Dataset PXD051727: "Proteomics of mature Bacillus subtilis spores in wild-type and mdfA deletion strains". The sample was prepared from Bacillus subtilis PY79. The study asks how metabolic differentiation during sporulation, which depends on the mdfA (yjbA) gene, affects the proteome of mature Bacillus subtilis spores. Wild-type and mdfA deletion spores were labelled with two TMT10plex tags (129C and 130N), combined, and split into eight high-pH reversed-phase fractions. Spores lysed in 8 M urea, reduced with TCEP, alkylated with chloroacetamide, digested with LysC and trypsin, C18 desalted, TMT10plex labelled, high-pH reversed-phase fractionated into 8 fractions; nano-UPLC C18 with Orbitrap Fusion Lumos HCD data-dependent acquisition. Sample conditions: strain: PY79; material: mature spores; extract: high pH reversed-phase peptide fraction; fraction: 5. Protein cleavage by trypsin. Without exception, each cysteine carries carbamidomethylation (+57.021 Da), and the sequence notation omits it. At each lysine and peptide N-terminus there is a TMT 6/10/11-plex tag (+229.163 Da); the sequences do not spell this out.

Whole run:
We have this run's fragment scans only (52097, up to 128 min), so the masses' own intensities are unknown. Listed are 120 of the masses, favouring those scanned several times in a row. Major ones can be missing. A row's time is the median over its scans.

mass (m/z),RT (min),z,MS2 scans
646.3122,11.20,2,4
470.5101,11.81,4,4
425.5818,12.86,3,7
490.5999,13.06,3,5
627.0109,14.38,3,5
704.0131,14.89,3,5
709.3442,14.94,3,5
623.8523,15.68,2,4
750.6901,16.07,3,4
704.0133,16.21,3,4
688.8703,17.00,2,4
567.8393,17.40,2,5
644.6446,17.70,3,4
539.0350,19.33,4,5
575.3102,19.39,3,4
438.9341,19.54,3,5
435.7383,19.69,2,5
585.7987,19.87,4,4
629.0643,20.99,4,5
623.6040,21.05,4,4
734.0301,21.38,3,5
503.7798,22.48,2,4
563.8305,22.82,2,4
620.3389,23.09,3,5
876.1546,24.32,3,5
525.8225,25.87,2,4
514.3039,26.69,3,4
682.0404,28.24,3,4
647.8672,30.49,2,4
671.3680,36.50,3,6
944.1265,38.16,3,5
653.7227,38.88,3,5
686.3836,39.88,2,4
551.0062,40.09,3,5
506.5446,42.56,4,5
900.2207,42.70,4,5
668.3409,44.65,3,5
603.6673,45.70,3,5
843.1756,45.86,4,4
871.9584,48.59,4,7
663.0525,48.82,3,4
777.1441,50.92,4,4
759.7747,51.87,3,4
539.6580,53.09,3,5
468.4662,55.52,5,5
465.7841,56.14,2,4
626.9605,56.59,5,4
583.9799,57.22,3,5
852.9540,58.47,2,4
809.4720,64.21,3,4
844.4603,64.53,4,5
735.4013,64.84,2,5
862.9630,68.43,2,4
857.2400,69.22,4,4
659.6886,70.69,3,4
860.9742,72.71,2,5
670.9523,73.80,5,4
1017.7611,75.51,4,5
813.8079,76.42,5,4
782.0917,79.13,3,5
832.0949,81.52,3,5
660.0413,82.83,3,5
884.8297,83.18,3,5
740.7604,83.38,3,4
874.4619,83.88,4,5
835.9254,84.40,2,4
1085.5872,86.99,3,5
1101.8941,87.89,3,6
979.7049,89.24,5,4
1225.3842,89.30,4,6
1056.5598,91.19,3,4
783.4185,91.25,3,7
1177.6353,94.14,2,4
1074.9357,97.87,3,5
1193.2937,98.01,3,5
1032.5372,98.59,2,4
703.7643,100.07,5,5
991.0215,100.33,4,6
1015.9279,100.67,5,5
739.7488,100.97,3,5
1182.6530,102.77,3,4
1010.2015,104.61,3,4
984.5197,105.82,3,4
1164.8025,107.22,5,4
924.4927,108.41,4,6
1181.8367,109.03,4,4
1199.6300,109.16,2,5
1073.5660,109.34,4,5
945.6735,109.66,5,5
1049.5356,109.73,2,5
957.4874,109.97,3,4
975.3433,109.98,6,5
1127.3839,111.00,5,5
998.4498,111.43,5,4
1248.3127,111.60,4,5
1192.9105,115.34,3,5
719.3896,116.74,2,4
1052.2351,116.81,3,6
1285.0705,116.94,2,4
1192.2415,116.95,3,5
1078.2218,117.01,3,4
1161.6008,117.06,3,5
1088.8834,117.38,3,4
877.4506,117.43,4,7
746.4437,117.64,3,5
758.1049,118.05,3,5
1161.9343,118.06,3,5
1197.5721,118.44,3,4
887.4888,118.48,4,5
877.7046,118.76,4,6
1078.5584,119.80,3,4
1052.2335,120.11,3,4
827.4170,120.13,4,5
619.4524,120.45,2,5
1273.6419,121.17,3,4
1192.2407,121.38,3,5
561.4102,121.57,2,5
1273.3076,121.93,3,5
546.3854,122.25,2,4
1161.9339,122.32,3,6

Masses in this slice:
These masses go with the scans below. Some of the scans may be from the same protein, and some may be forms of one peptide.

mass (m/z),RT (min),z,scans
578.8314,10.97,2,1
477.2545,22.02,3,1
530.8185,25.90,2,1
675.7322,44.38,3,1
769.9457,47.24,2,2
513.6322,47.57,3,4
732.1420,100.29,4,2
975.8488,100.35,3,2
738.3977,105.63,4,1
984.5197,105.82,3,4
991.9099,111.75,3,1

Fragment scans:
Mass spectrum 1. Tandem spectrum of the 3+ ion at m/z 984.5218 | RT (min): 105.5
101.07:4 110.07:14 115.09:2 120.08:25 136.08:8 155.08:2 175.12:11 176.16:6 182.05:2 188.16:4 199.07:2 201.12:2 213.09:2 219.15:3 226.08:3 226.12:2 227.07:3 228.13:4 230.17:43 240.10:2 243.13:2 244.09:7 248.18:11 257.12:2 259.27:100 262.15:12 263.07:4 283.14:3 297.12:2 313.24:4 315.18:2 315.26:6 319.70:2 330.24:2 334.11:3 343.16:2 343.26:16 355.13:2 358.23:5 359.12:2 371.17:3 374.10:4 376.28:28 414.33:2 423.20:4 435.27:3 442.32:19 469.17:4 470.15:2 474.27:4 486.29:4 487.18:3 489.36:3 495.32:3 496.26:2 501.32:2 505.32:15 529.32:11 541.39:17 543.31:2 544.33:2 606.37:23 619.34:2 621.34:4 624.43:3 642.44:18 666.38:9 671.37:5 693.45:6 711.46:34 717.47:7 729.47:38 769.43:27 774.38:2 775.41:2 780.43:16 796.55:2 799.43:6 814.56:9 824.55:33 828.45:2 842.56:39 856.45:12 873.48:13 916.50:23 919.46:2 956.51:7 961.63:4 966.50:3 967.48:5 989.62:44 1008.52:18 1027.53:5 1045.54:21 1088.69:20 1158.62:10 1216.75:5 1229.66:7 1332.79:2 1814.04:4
Fragment matches: y1 +K (376.28), y2 +E (505.32), y3 +T (606.37), y4 +Y (769.43), y5 +F (916.50), y6 +E (1045.54), y7 +L (1158.62), y8 +A (1229.66), b1 +I (343.26), b2 +V (442.32), b3 +V (541.39), b4 +T (642.44), b5 +S (729.47), b6 +I (842.56), b7 +F (989.62), b8 +V (1088.69), b9 +Q (1216.75), y6-18 (1027.53), b4-18 (624.43), b5-18 (711.46), b6-18 (824.55), a1 (315.26), a2 (414.33), a6 (814.56), a7 (961.63), VT internal (201.12), VQ internal (228.13), LE internal (243.13), QD internal (244.09), DM[+15.9949] internal (263.07), DM[+15.9949]A internal (334.11), VQD internal (343.16), DQD internal (359.12), QDQD internal (487.18), Imm-Q (101.07), Imm-F (120.08), Imm-Y (136.08), intact tag (230.17)
Peptide: IVVTSIFVQDQDM[+15.9949]ALEFYTEK selected as M+1 (highly likely, 95%)

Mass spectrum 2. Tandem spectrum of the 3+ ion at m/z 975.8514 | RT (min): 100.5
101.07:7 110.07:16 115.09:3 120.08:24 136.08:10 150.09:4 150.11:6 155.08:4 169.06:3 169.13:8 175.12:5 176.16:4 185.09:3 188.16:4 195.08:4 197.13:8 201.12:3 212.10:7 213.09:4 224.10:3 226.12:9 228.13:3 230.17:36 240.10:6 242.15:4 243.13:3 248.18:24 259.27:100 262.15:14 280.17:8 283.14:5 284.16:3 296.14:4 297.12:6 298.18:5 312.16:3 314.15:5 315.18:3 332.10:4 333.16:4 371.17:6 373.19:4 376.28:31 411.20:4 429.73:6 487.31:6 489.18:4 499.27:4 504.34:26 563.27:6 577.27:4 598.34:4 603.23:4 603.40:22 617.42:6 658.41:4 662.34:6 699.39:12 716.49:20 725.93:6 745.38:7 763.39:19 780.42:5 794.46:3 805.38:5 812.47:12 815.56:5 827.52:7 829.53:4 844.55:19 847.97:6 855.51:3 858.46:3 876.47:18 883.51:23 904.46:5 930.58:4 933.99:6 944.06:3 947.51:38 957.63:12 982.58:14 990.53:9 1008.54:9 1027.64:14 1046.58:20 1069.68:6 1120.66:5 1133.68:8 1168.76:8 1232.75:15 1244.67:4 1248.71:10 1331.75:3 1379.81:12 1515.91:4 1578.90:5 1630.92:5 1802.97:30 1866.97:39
Fragment matches: y1 +K (376.28), y2 +Q (504.34), y3 +V (603.40), y4 +I (716.49), y5 +Q (844.55), y6 +I (957.63), b3 +M[+15.9949]GE (563.27), b4 +V (662.34), b5 +T (763.39), b6 +I (876.47), b7 +A (947.51), b8 +V (1046.58), y2-17 (487.31), y5-17 (827.52), b3-64 (499.27), b4-64 (598.34), b5-64 (699.39), b5-18 (745.38), b6-64 (812.47), b6-18 (858.46), b7-64 (883.51), b8-64 (982.58), b10-64 (1244.67), CGN internal (332.10), Imm-Q (101.07), Imm-F (120.08), intact tag (230.17)
Peptide: M[+15.9949]GEVTIAVFDDTCGNLIQIVQK (almost certain, 99%)

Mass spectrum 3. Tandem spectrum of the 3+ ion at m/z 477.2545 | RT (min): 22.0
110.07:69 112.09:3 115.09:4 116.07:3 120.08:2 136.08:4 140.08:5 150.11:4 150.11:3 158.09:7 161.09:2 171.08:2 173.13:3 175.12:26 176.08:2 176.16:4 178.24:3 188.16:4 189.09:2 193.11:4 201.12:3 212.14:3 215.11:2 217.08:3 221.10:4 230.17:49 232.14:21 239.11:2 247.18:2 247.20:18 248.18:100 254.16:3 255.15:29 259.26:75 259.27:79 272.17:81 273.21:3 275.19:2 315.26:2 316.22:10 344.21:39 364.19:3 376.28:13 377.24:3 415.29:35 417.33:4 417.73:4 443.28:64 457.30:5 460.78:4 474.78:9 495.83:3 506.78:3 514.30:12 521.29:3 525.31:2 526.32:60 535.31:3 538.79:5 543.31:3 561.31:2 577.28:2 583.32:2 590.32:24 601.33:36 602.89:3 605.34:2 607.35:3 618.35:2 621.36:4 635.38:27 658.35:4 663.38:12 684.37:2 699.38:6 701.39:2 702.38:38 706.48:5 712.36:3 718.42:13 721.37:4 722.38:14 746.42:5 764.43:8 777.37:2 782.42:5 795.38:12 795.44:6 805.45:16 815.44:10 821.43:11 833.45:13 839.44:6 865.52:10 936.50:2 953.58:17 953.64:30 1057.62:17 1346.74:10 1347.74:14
Fragment matches: y1 +R (175.12), y2 +P (272.17), y4 +LE (514.30), y5 +S (601.33), y6 +T (702.38), y7 +H (839.44), b1 +N (344.21), b2 +V (443.28), b3 +M[+15.9949] (590.32), b4(2+) +H (364.19), y1-17 (158.09), y2-18 (254.16), y2-17 (255.15), y5-18 (583.32), y6-18 (684.37), y7-18 (821.43), b3-64 (526.32), b4-64 (663.38), b5-64 (764.43), a1 (316.22), a2 (415.29), Imm-H (110.07), Imm-R-17 (112.09), intact tag (230.17)
Peptide: NVM[+15.9949]HTSLEPR selected as M+1 (almost certain, 99%)

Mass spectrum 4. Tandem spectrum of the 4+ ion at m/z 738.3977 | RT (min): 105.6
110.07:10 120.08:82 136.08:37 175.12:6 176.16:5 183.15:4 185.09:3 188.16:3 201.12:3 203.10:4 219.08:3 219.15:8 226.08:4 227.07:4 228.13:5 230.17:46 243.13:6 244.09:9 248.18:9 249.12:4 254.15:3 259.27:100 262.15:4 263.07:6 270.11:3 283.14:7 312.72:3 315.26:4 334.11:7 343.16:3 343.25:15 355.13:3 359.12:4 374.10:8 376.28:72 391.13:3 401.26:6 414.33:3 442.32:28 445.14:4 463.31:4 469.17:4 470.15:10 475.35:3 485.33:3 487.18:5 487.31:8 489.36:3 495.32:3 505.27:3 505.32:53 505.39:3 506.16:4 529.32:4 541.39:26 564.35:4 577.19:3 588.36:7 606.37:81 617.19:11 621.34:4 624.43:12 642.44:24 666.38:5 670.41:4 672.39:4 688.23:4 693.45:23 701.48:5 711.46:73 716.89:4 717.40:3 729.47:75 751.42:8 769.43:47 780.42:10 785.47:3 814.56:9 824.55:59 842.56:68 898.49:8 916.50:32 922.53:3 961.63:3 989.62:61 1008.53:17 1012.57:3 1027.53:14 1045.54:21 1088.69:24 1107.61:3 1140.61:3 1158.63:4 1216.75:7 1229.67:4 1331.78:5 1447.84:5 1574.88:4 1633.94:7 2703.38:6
Fragment matches: y1 +K (376.28), y2 +E (505.32), y3 +T (606.37), y4 +Y (769.43), y5 +F (916.50), y6 +E (1045.54), y7 +L (1158.63), y8 +A (1229.67), b1 +I (343.25), b2 +V (442.32), b3 +V (541.39), b4 +T (642.44), b5 +S (729.47), b6 +I (842.56), b7 +F (989.62), b8 +V (1088.69), b9 +Q (1216.75), b10 +D (1331.78), b12 +QD (1574.88), y2-18 (487.31), y3-18 (588.36), y4-18 (751.42), y5-18 (898.49), y6-18 (1027.53), y7-18 (1140.61), b4-18 (624.43), b5-18 (711.46), b6-18 (824.55), a1 (315.26), a2 (414.33), a5 (701.48), a6 (814.56), a7 (961.63), VT internal (201.12), M[+15.9949]A internal (219.08), VQ internal (228.13), LE internal (243.13), QD internal (244.09), DM[+15.9949] internal (263.07), DM[+15.9949]A internal (334.11), VQD internal (343.16), DQD internal (359.12), QDM[+15.9949] internal (391.13), QDQD internal (487.18), DQDM[+15.9949] internal (506.16), Imm-F (120.08), Imm-Y (136.08), intact tag (230.17)
Peptide: IVVTSIFVQDQDM[+15.9949]ALEFYTEK (highly likely, 90%)

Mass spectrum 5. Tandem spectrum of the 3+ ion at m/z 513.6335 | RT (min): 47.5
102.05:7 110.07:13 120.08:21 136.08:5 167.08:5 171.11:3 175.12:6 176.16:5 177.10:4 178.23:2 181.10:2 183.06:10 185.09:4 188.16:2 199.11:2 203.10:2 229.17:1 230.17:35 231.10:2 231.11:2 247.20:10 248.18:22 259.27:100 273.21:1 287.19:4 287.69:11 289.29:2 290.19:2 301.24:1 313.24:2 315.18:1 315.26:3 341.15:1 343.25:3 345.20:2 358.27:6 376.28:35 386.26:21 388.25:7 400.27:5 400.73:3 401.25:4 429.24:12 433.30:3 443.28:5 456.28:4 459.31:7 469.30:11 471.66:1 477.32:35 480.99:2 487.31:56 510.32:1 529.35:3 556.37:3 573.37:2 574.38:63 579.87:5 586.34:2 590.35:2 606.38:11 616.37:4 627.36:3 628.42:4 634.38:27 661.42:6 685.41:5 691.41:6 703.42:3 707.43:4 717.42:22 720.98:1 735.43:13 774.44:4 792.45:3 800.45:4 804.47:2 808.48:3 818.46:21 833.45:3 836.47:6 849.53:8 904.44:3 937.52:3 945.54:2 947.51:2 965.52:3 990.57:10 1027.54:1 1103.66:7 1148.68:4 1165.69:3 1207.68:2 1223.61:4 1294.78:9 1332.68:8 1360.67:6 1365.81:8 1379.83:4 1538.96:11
Fragment matches: y1 +K (376.28), y2 +T (477.32), y3 +P (574.38), y3(2+) (287.69), y4 +E (703.42), y5 +T (804.47), b1 +G (287.19), b2 +V (386.26), b3 +T (487.31), b4 +F (634.38), b5 +T (735.43), b6 +T (836.47), b7 +E (965.52), y3-18 (556.37), y4-18 (685.41), b3-18 (469.30), b4-18 (616.37), b5-18 (717.42), b6-18 (818.46), b7-18 (947.51), a2 (358.27), a3 (459.31), a4 (606.38), a5 (707.43), a6 (808.48), a7 (937.52), PT-28 internal (171.11), PT-18 internal (181.10), TT-18 internal (185.09), PT internal (199.11), TT internal (203.10), TE internal (231.10), Imm-E (102.05), Imm-F (120.08), intact tag (230.17)
Peptide: GVTFTTEPTK (almost certain, 99%)

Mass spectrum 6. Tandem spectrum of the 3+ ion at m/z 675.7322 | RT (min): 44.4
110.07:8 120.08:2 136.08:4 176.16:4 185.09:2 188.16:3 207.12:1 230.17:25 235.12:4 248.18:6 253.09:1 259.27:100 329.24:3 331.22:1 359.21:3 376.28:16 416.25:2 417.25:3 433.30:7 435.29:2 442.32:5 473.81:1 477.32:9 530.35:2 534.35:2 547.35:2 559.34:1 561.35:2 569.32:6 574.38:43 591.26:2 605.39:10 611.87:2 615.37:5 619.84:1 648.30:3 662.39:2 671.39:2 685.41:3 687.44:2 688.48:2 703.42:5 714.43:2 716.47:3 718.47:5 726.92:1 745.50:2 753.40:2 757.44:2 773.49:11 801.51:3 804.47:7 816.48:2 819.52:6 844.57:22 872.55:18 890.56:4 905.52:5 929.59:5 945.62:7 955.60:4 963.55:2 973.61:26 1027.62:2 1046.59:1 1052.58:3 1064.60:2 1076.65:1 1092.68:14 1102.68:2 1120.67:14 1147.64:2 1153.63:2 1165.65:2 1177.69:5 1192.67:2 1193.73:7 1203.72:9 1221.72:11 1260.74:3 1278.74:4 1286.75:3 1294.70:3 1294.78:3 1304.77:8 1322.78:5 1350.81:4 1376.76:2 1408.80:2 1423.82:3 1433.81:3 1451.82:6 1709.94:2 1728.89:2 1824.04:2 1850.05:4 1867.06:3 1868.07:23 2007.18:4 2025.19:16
Relative to scan 5, this peptide measures about 486.30 Da heavier. The peaks in common include that scan's y1, y2, y3, y4 and y5. Moved by the same mass: that scan's b1 to 773.49 (b3 here), b2 to 872.55 (b4 here), b3 to 973.61 (b5 here), b4 to 1120.67 (b6 here), b5 to 1221.72 (b7 here).
Fragment matches: y1 +K (376.28), y2 +T (477.32), y3 +P (574.38), y4 +E (703.42), y5 +T (804.47), y6 +T (905.52), y7 +F (1052.58), y8 +T (1153.63), b1 +E (359.21), b2 +K (716.47), b3 +G (773.49), b4 +V (872.55), b5 +T (973.61), b6 +F (1120.67), b7 +T (1221.72), b8 +T (1322.78), b9 +E (1451.82), y4-18 (685.41), b5-18 (955.60), b6-18 (1102.68), b7-18 (1203.72), b8-18 (1304.77), b9-18 (1433.81), a1 (331.22), a2 (688.48), a3 (745.50), a4 (844.57), a5 (945.62), a6 (1092.68), a7 (1193.73), a8 (1294.78), a9 (1423.82), precursor (2025.19), Imm-F (120.08), intact tag (230.17)
Peptide: EKGVTFTTEPTK (almost certain, 99%)

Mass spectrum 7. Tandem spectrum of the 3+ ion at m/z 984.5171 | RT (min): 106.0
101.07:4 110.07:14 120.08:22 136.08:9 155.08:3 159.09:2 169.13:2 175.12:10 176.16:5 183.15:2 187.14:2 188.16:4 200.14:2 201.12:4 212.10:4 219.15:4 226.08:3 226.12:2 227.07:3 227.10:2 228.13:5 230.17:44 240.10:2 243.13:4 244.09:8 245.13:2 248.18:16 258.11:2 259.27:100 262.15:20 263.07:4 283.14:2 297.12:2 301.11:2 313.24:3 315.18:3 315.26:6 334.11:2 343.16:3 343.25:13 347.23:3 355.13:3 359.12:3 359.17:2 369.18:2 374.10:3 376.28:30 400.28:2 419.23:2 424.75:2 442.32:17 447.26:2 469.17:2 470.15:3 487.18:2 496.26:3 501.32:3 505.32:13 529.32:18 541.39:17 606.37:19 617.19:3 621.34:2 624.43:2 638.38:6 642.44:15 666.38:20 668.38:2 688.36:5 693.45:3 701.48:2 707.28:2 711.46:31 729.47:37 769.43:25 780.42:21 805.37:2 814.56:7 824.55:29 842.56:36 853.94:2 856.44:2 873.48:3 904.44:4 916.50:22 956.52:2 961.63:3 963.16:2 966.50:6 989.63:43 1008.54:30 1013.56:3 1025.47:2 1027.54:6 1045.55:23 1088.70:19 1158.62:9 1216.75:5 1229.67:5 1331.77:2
Against scan 4, the neutral mass is about 0.97 Da heavier. The peaks in common include that scan's y1, y2, y3, y4, y5, y6, y7 and y8.
Fragment matches: y1 +K (376.28), y2 +E (505.32), y3 +T (606.37), y4 +Y (769.43), y5 +F (916.50), y6 +E (1045.55), y7 +L (1158.62), y8 +A (1229.67), b1 +I (343.25), b2 +V (442.32), b3 +V (541.39), b4 +T (642.44), b5 +S (729.47), b6 +I (842.56), b7 +F (989.63), b8 +V (1088.70), b9 +Q (1216.75), b10 +D (1331.77), y6-18 (1027.54), b4-18 (624.43), b5-18 (711.46), b6-18 (824.55), a1 (315.26), a5 (701.48), a6 (814.56), a7 (961.63), VQ-28 internal (200.14), VT internal (201.12), VQ internal (228.13), LE internal (243.13), QD internal (244.09), DM[+15.9949] internal (263.07), DM[+15.9949]A internal (334.11), VQD internal (343.16), SIFV internal (447.26), Imm-Q (101.07), Imm-F (120.08), Imm-Y (136.08), intact tag (230.17)
Peptide: IVVTSIFVQDQ[+0.9840]DM[+15.9949]ALEFYTEK (about even, 55%) or IVVTSIFVQDQDM[+15.9949]ALEFYTEK selected as M+1 (less likely, 35%)

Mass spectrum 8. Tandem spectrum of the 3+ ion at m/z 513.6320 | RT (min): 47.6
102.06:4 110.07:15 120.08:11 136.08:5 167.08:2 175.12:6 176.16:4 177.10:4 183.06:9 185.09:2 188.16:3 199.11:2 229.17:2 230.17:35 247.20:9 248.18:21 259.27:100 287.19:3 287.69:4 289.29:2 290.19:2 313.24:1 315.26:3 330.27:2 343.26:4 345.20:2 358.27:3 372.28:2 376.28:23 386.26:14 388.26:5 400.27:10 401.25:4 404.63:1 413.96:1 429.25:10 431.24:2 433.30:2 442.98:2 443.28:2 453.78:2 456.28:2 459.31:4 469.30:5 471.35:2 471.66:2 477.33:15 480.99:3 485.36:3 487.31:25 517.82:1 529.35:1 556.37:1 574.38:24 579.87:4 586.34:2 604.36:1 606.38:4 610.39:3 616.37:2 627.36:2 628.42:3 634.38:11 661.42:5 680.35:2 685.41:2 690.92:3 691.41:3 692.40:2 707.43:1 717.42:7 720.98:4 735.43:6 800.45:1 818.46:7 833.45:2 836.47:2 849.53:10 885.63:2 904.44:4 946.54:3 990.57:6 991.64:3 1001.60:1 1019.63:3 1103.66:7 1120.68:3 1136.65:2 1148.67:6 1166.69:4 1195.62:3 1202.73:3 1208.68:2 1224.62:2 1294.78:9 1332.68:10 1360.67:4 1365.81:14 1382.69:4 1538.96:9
The same precursor as scan 5 and at about the same time. Shared peaks include that scan's b3, b4, b5, b6, y1, y2, y3 and y3(2+).
Fragment matches: y1 +K (376.28), y2 +T (477.33), y3 +P (574.38), y3(2+) (287.69), b1 +G (287.19), b2 +V (386.26), b3 +T (487.31), b4 +F (634.38), b5 +T (735.43), b6 +T (836.47), y3-18 (556.37), y4-18 (685.41), b3-18 (469.30), b4-18 (616.37), b5-18 (717.42), b6-18 (818.46), a2 (358.27), a3 (459.31), a4 (606.38), a5 (707.43), Imm-E (102.06), Imm-F (120.08), intact tag (230.17)
Peptide: GVTFTTEPTK (almost certain, 99%)

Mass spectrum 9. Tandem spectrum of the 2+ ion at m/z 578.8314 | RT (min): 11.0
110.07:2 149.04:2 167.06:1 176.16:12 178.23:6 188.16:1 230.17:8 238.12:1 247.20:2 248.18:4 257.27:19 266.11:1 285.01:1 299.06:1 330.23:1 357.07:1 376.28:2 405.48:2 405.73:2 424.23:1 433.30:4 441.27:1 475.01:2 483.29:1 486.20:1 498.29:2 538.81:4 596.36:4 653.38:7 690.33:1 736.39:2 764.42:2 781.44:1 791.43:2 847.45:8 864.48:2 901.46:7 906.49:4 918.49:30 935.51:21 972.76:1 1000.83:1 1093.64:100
Fragment matches: no ion series assigned
Peptide: unidentified

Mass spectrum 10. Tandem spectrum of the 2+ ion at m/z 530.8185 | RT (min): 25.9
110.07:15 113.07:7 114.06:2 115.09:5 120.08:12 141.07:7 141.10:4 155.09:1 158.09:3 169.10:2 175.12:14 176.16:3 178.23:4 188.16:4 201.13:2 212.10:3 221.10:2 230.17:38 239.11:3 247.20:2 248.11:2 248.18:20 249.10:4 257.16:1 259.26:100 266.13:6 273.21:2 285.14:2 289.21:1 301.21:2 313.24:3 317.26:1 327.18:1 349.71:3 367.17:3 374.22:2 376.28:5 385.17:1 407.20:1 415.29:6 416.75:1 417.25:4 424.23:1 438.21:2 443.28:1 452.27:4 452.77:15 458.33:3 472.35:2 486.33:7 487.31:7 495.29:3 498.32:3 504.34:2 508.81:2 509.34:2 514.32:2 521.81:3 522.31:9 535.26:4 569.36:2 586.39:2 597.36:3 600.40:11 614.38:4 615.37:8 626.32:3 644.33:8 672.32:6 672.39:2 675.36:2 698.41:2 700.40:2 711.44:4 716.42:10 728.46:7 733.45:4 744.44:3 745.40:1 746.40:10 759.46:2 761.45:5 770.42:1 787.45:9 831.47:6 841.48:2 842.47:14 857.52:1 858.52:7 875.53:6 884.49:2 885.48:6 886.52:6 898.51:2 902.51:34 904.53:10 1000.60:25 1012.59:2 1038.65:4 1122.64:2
Fragment matches: y1 +R (175.12), y7 (744.44), b2 +SG (374.22), b3 +L (487.31), b4 +Q (615.37), b5 +T (716.42), b6 +A (787.45), b7 +V (886.52), y1-17 (158.09), y2-17 (257.16), b4-18 (597.36), b5-18 (698.41), b6-17 (770.42), a1 (289.21), a6 (759.46), precursor-18(2+) (521.81), precursor-17(2+) (522.31), intact tag (230.17)
Peptide: SGLQTAVR (highly likely, 90%)

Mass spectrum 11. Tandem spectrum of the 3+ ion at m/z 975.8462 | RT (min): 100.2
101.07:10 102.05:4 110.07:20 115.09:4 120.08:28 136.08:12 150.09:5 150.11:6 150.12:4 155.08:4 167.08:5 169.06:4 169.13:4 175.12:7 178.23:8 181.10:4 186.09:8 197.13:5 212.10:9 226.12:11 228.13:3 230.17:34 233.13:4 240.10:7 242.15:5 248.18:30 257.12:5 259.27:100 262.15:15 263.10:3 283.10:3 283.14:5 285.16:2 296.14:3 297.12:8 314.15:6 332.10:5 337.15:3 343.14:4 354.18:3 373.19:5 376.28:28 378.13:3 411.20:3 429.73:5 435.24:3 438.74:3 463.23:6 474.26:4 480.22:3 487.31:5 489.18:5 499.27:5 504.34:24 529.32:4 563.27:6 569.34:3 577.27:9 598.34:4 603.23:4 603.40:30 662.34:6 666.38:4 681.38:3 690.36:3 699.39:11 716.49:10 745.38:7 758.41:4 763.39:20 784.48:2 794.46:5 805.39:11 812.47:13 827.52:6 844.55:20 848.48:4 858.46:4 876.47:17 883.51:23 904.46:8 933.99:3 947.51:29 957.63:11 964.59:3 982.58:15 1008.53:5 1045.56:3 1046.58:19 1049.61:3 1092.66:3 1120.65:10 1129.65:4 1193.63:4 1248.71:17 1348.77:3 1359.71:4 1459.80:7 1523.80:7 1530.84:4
The same precursor as scan 2 and at about the same time. Shared peaks include scan 2's b7, b8, y1, y2, y3, y4, y5 and y6.
Fragment matches: y1 +K (376.28), y2 +Q (504.34), y3 +V (603.40), y4 +I (716.49), y5 +Q (844.55), y6 +I (957.63), b3 +M[+15.9949]GE (563.27), b4 +V (662.34), b5 +T (763.39), b6 +I (876.47), b7 +A (947.51), b8 +V (1046.58), y2-17 (487.31), y5-17 (827.52), b3-64 (499.27), b4-64 (598.34), b5-64 (699.39), b5-18 (745.38), b6-64 (812.47), b6-18 (858.46), b7-64 (883.51), b8-64 (982.58), b9-64 (1129.65), b11-64 (1359.71), a6 (848.48), GNL internal (285.16), CGN internal (332.10), FDD internal (378.13), Imm-Q (101.07), Imm-E (102.05), Imm-F (120.08), intact tag (230.17)
Peptide: M[+15.9949]GEVTIAVFDDTCGNLIQIVQK (highly likely, 90%)

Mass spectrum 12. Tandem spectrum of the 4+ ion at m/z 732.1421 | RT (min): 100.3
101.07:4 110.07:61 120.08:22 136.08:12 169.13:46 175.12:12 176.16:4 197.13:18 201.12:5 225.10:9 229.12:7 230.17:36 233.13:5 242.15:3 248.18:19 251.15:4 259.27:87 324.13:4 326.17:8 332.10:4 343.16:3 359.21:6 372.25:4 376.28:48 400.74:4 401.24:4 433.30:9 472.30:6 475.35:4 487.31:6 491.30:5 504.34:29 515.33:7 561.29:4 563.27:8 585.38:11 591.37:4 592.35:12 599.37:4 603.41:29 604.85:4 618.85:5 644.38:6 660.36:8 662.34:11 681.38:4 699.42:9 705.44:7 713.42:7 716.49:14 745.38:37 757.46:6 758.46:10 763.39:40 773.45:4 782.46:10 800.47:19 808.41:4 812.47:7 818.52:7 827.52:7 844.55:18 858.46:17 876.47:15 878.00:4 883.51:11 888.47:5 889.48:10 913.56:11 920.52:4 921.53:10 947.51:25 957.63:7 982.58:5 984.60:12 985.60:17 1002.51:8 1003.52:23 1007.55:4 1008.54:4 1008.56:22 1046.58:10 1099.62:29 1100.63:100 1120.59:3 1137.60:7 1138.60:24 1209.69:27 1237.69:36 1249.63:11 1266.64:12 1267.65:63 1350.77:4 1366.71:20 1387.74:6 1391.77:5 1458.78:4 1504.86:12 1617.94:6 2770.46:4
Same neutral mass as scan 2, at another charge and at about the same time. Recurring here: scan 2's b7, b8, y1, y2, y3, y4, y5 and y6.
Fragment matches: y1 +K (376.28), y2 +Q (504.34), y3 +V (603.41), y4 +I (716.49), y5 +Q (844.55), y6 +I (957.63), b3 +M[+15.9949]GE (563.27), b4 +V (662.34), b5 +T (763.39), b6 +I (876.47), b7 +A (947.51), b8 +V (1046.58), y2-17 (487.31), y5-17 (827.52), b5-18 (745.38), b6-64 (812.47), b6-18 (858.46), b7-64 (883.51), b8-64 (982.58), CGN internal (332.10), Imm-Q (101.07), Imm-F (120.08), intact tag (230.17)
Peptide: M[+15.9949]GEVTIAVFDDTCGNLIQIVQK (almost certain, 99%)

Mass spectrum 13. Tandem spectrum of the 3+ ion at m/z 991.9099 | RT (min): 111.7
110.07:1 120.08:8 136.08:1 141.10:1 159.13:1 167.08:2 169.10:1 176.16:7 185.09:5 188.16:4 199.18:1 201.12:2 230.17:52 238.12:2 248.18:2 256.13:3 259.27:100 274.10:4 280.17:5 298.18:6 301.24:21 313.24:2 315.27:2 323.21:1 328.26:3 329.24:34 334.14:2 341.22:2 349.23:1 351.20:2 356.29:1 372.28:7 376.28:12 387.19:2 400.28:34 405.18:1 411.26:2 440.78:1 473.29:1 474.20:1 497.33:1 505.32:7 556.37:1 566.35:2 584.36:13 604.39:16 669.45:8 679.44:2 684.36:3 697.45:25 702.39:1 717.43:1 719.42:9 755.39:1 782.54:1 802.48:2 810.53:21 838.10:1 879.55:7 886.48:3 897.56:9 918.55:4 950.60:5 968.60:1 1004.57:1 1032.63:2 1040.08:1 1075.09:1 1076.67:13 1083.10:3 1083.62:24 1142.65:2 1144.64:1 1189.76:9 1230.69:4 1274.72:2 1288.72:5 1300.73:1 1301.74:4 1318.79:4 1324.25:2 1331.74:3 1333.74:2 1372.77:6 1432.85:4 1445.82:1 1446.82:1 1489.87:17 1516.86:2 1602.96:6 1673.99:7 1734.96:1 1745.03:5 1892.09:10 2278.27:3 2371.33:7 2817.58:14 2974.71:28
Fragment matches: no ion series assigned
Peptide: no reliable match
Several fragments fit a peptide of similar m/z: VAPSILSADFAALGNEIKDVEK (3+, m/z 992.25): y1 (376.28), b2 (400.28), b3 (497.33), y2 (505.32), b4 (584.36), y3 (604.39), b5 (697.45), y4 (719.42), b6 (810.53), b7 (897.56), b8 (968.60), y5 (1076.67), b9 (1083.62), y6 (1189.76), b10 (1230.69), b11 (1301.74), y7 (1318.79), b12 (1372.77), y9 (1489.87), y11 (1673.99), y12 (1745.03), y13 (1892.09), y17 (2278.27), b19 (2371.33)

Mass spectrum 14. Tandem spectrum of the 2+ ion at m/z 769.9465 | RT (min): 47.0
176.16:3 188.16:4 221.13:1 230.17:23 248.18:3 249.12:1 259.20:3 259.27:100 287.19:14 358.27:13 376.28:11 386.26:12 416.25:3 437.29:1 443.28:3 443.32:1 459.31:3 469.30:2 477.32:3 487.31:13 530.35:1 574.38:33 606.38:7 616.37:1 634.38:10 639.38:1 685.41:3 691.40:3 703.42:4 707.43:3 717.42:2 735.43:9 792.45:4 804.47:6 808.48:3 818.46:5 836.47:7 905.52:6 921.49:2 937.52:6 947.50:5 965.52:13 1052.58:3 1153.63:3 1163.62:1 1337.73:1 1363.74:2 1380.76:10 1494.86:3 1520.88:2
Same neutral mass as scan 5, in a different charge state. The peaks in common include scan 5's b5, b6, b7, y1, y2, y3, y4 and y5.
Fragment matches: y1 +K (376.28), y2 +T (477.32), y3 +P (574.38), y4 +E (703.42), y5 +T (804.47), y6 +T (905.52), y7 +F (1052.58), y8 +T (1153.63), b1 +G (287.19), b2 +V (386.26), b3 +T (487.31), b4 +F (634.38), b5 +T (735.43), b6 +T (836.47), b7 +E (965.52), b9 +PT (1163.62), y4-18 (685.41), b3-18 (469.30), b4-18 (616.37), b5-18 (717.42), b6-18 (818.46), b7-18 (947.50), a1 (259.20), a2 (358.27), a3 (459.31), a4 (606.38), a5 (707.43), a6 (808.48), a7 (937.52), TF-28 internal (221.13), TF internal (249.12), intact tag (230.17)
Peptide: GVTFTTEPTK (almost certain, 99%)

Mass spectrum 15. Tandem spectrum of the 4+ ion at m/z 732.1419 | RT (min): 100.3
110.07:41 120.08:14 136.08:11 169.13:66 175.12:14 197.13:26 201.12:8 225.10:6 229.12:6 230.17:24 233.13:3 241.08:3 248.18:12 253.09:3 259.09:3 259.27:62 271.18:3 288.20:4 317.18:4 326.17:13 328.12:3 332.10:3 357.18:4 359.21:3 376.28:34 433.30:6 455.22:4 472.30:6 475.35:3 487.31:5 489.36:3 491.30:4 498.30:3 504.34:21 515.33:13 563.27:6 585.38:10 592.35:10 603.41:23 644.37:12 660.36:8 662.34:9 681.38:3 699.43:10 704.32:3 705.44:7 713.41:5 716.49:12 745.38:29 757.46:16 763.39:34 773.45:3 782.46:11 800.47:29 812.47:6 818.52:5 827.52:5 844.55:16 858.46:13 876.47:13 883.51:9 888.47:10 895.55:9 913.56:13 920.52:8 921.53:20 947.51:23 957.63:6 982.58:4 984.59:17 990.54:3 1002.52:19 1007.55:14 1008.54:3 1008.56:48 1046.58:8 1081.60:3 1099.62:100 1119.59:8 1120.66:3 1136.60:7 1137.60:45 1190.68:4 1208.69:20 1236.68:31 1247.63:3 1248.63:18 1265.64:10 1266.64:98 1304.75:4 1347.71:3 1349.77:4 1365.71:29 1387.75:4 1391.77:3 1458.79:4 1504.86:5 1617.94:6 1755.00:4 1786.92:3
Same precursor as scan 12 and at about the same time. Recurring here: that scan's b7, b8, y1, y2, y3, y4, y5 and y6.
Fragment matches: y1 +K (376.28), y2 +Q (504.34), y3 +V (603.41), y4 +I (716.49), y5 +Q (844.55), y6 +I (957.63), b3 +M[+15.9949]GE (563.27), b4 +V (662.34), b5 +T (763.39), b6 +I (876.47), b7 +A (947.51), b8 +V (1046.58), y2-17 (487.31), y5-17 (827.52), b5-18 (745.38), b6-64 (812.47), b6-18 (858.46), b7-64 (883.51), b8-64 (982.58), CGN internal (332.10), Imm-F (120.08), intact tag (230.17)
Peptide: M[+15.9949]GEVTIAVFDDTCGNLIQIVQK (almost certain, 99%)

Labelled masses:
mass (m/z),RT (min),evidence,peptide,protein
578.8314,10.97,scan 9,unassigned,-
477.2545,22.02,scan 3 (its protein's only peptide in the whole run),NVM[+15.9949]HTSLEPR selected as M+1,glcF (rests on one peptide)
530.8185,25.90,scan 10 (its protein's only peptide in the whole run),SGLQTAVR,glcF (rests on one peptide)
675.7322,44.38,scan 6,EKGVTFTTEPTK,yurT
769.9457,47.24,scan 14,GVTFTTEPTK,yurT
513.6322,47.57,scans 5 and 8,GVTFTTEPTK,yurT
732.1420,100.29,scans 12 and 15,M[+15.9949]GEVTIAVFDDTCGNLIQIVQK,yurT
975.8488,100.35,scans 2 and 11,M[+15.9949]GEVTIAVFDDTCGNLIQIVQK,yurT
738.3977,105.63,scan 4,IVVTSIFVQDQDM[+15.9949]ALEFYTEK,yurT
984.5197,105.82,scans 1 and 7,IVVTSIFVQDQDM[+15.9949]ALEFYTEK selected as M+1,yurT
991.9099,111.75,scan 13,unassigned,-

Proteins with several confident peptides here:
- Scans 1, 2, 4, 5, 6, 7, 8, 11, 12, 14 and 15: 4 peptides of Uncharacterized protein YurT (yurT, O32161). These scans cover residues 3-23 and 94-127 of its 127 residues.
- Scans 3 and 10: 2 peptides of Probable glycolate oxidase iron-sulfur subunit (glcF, P94534). These scans cover residues 146-153 and 339-348 of its 444 residues.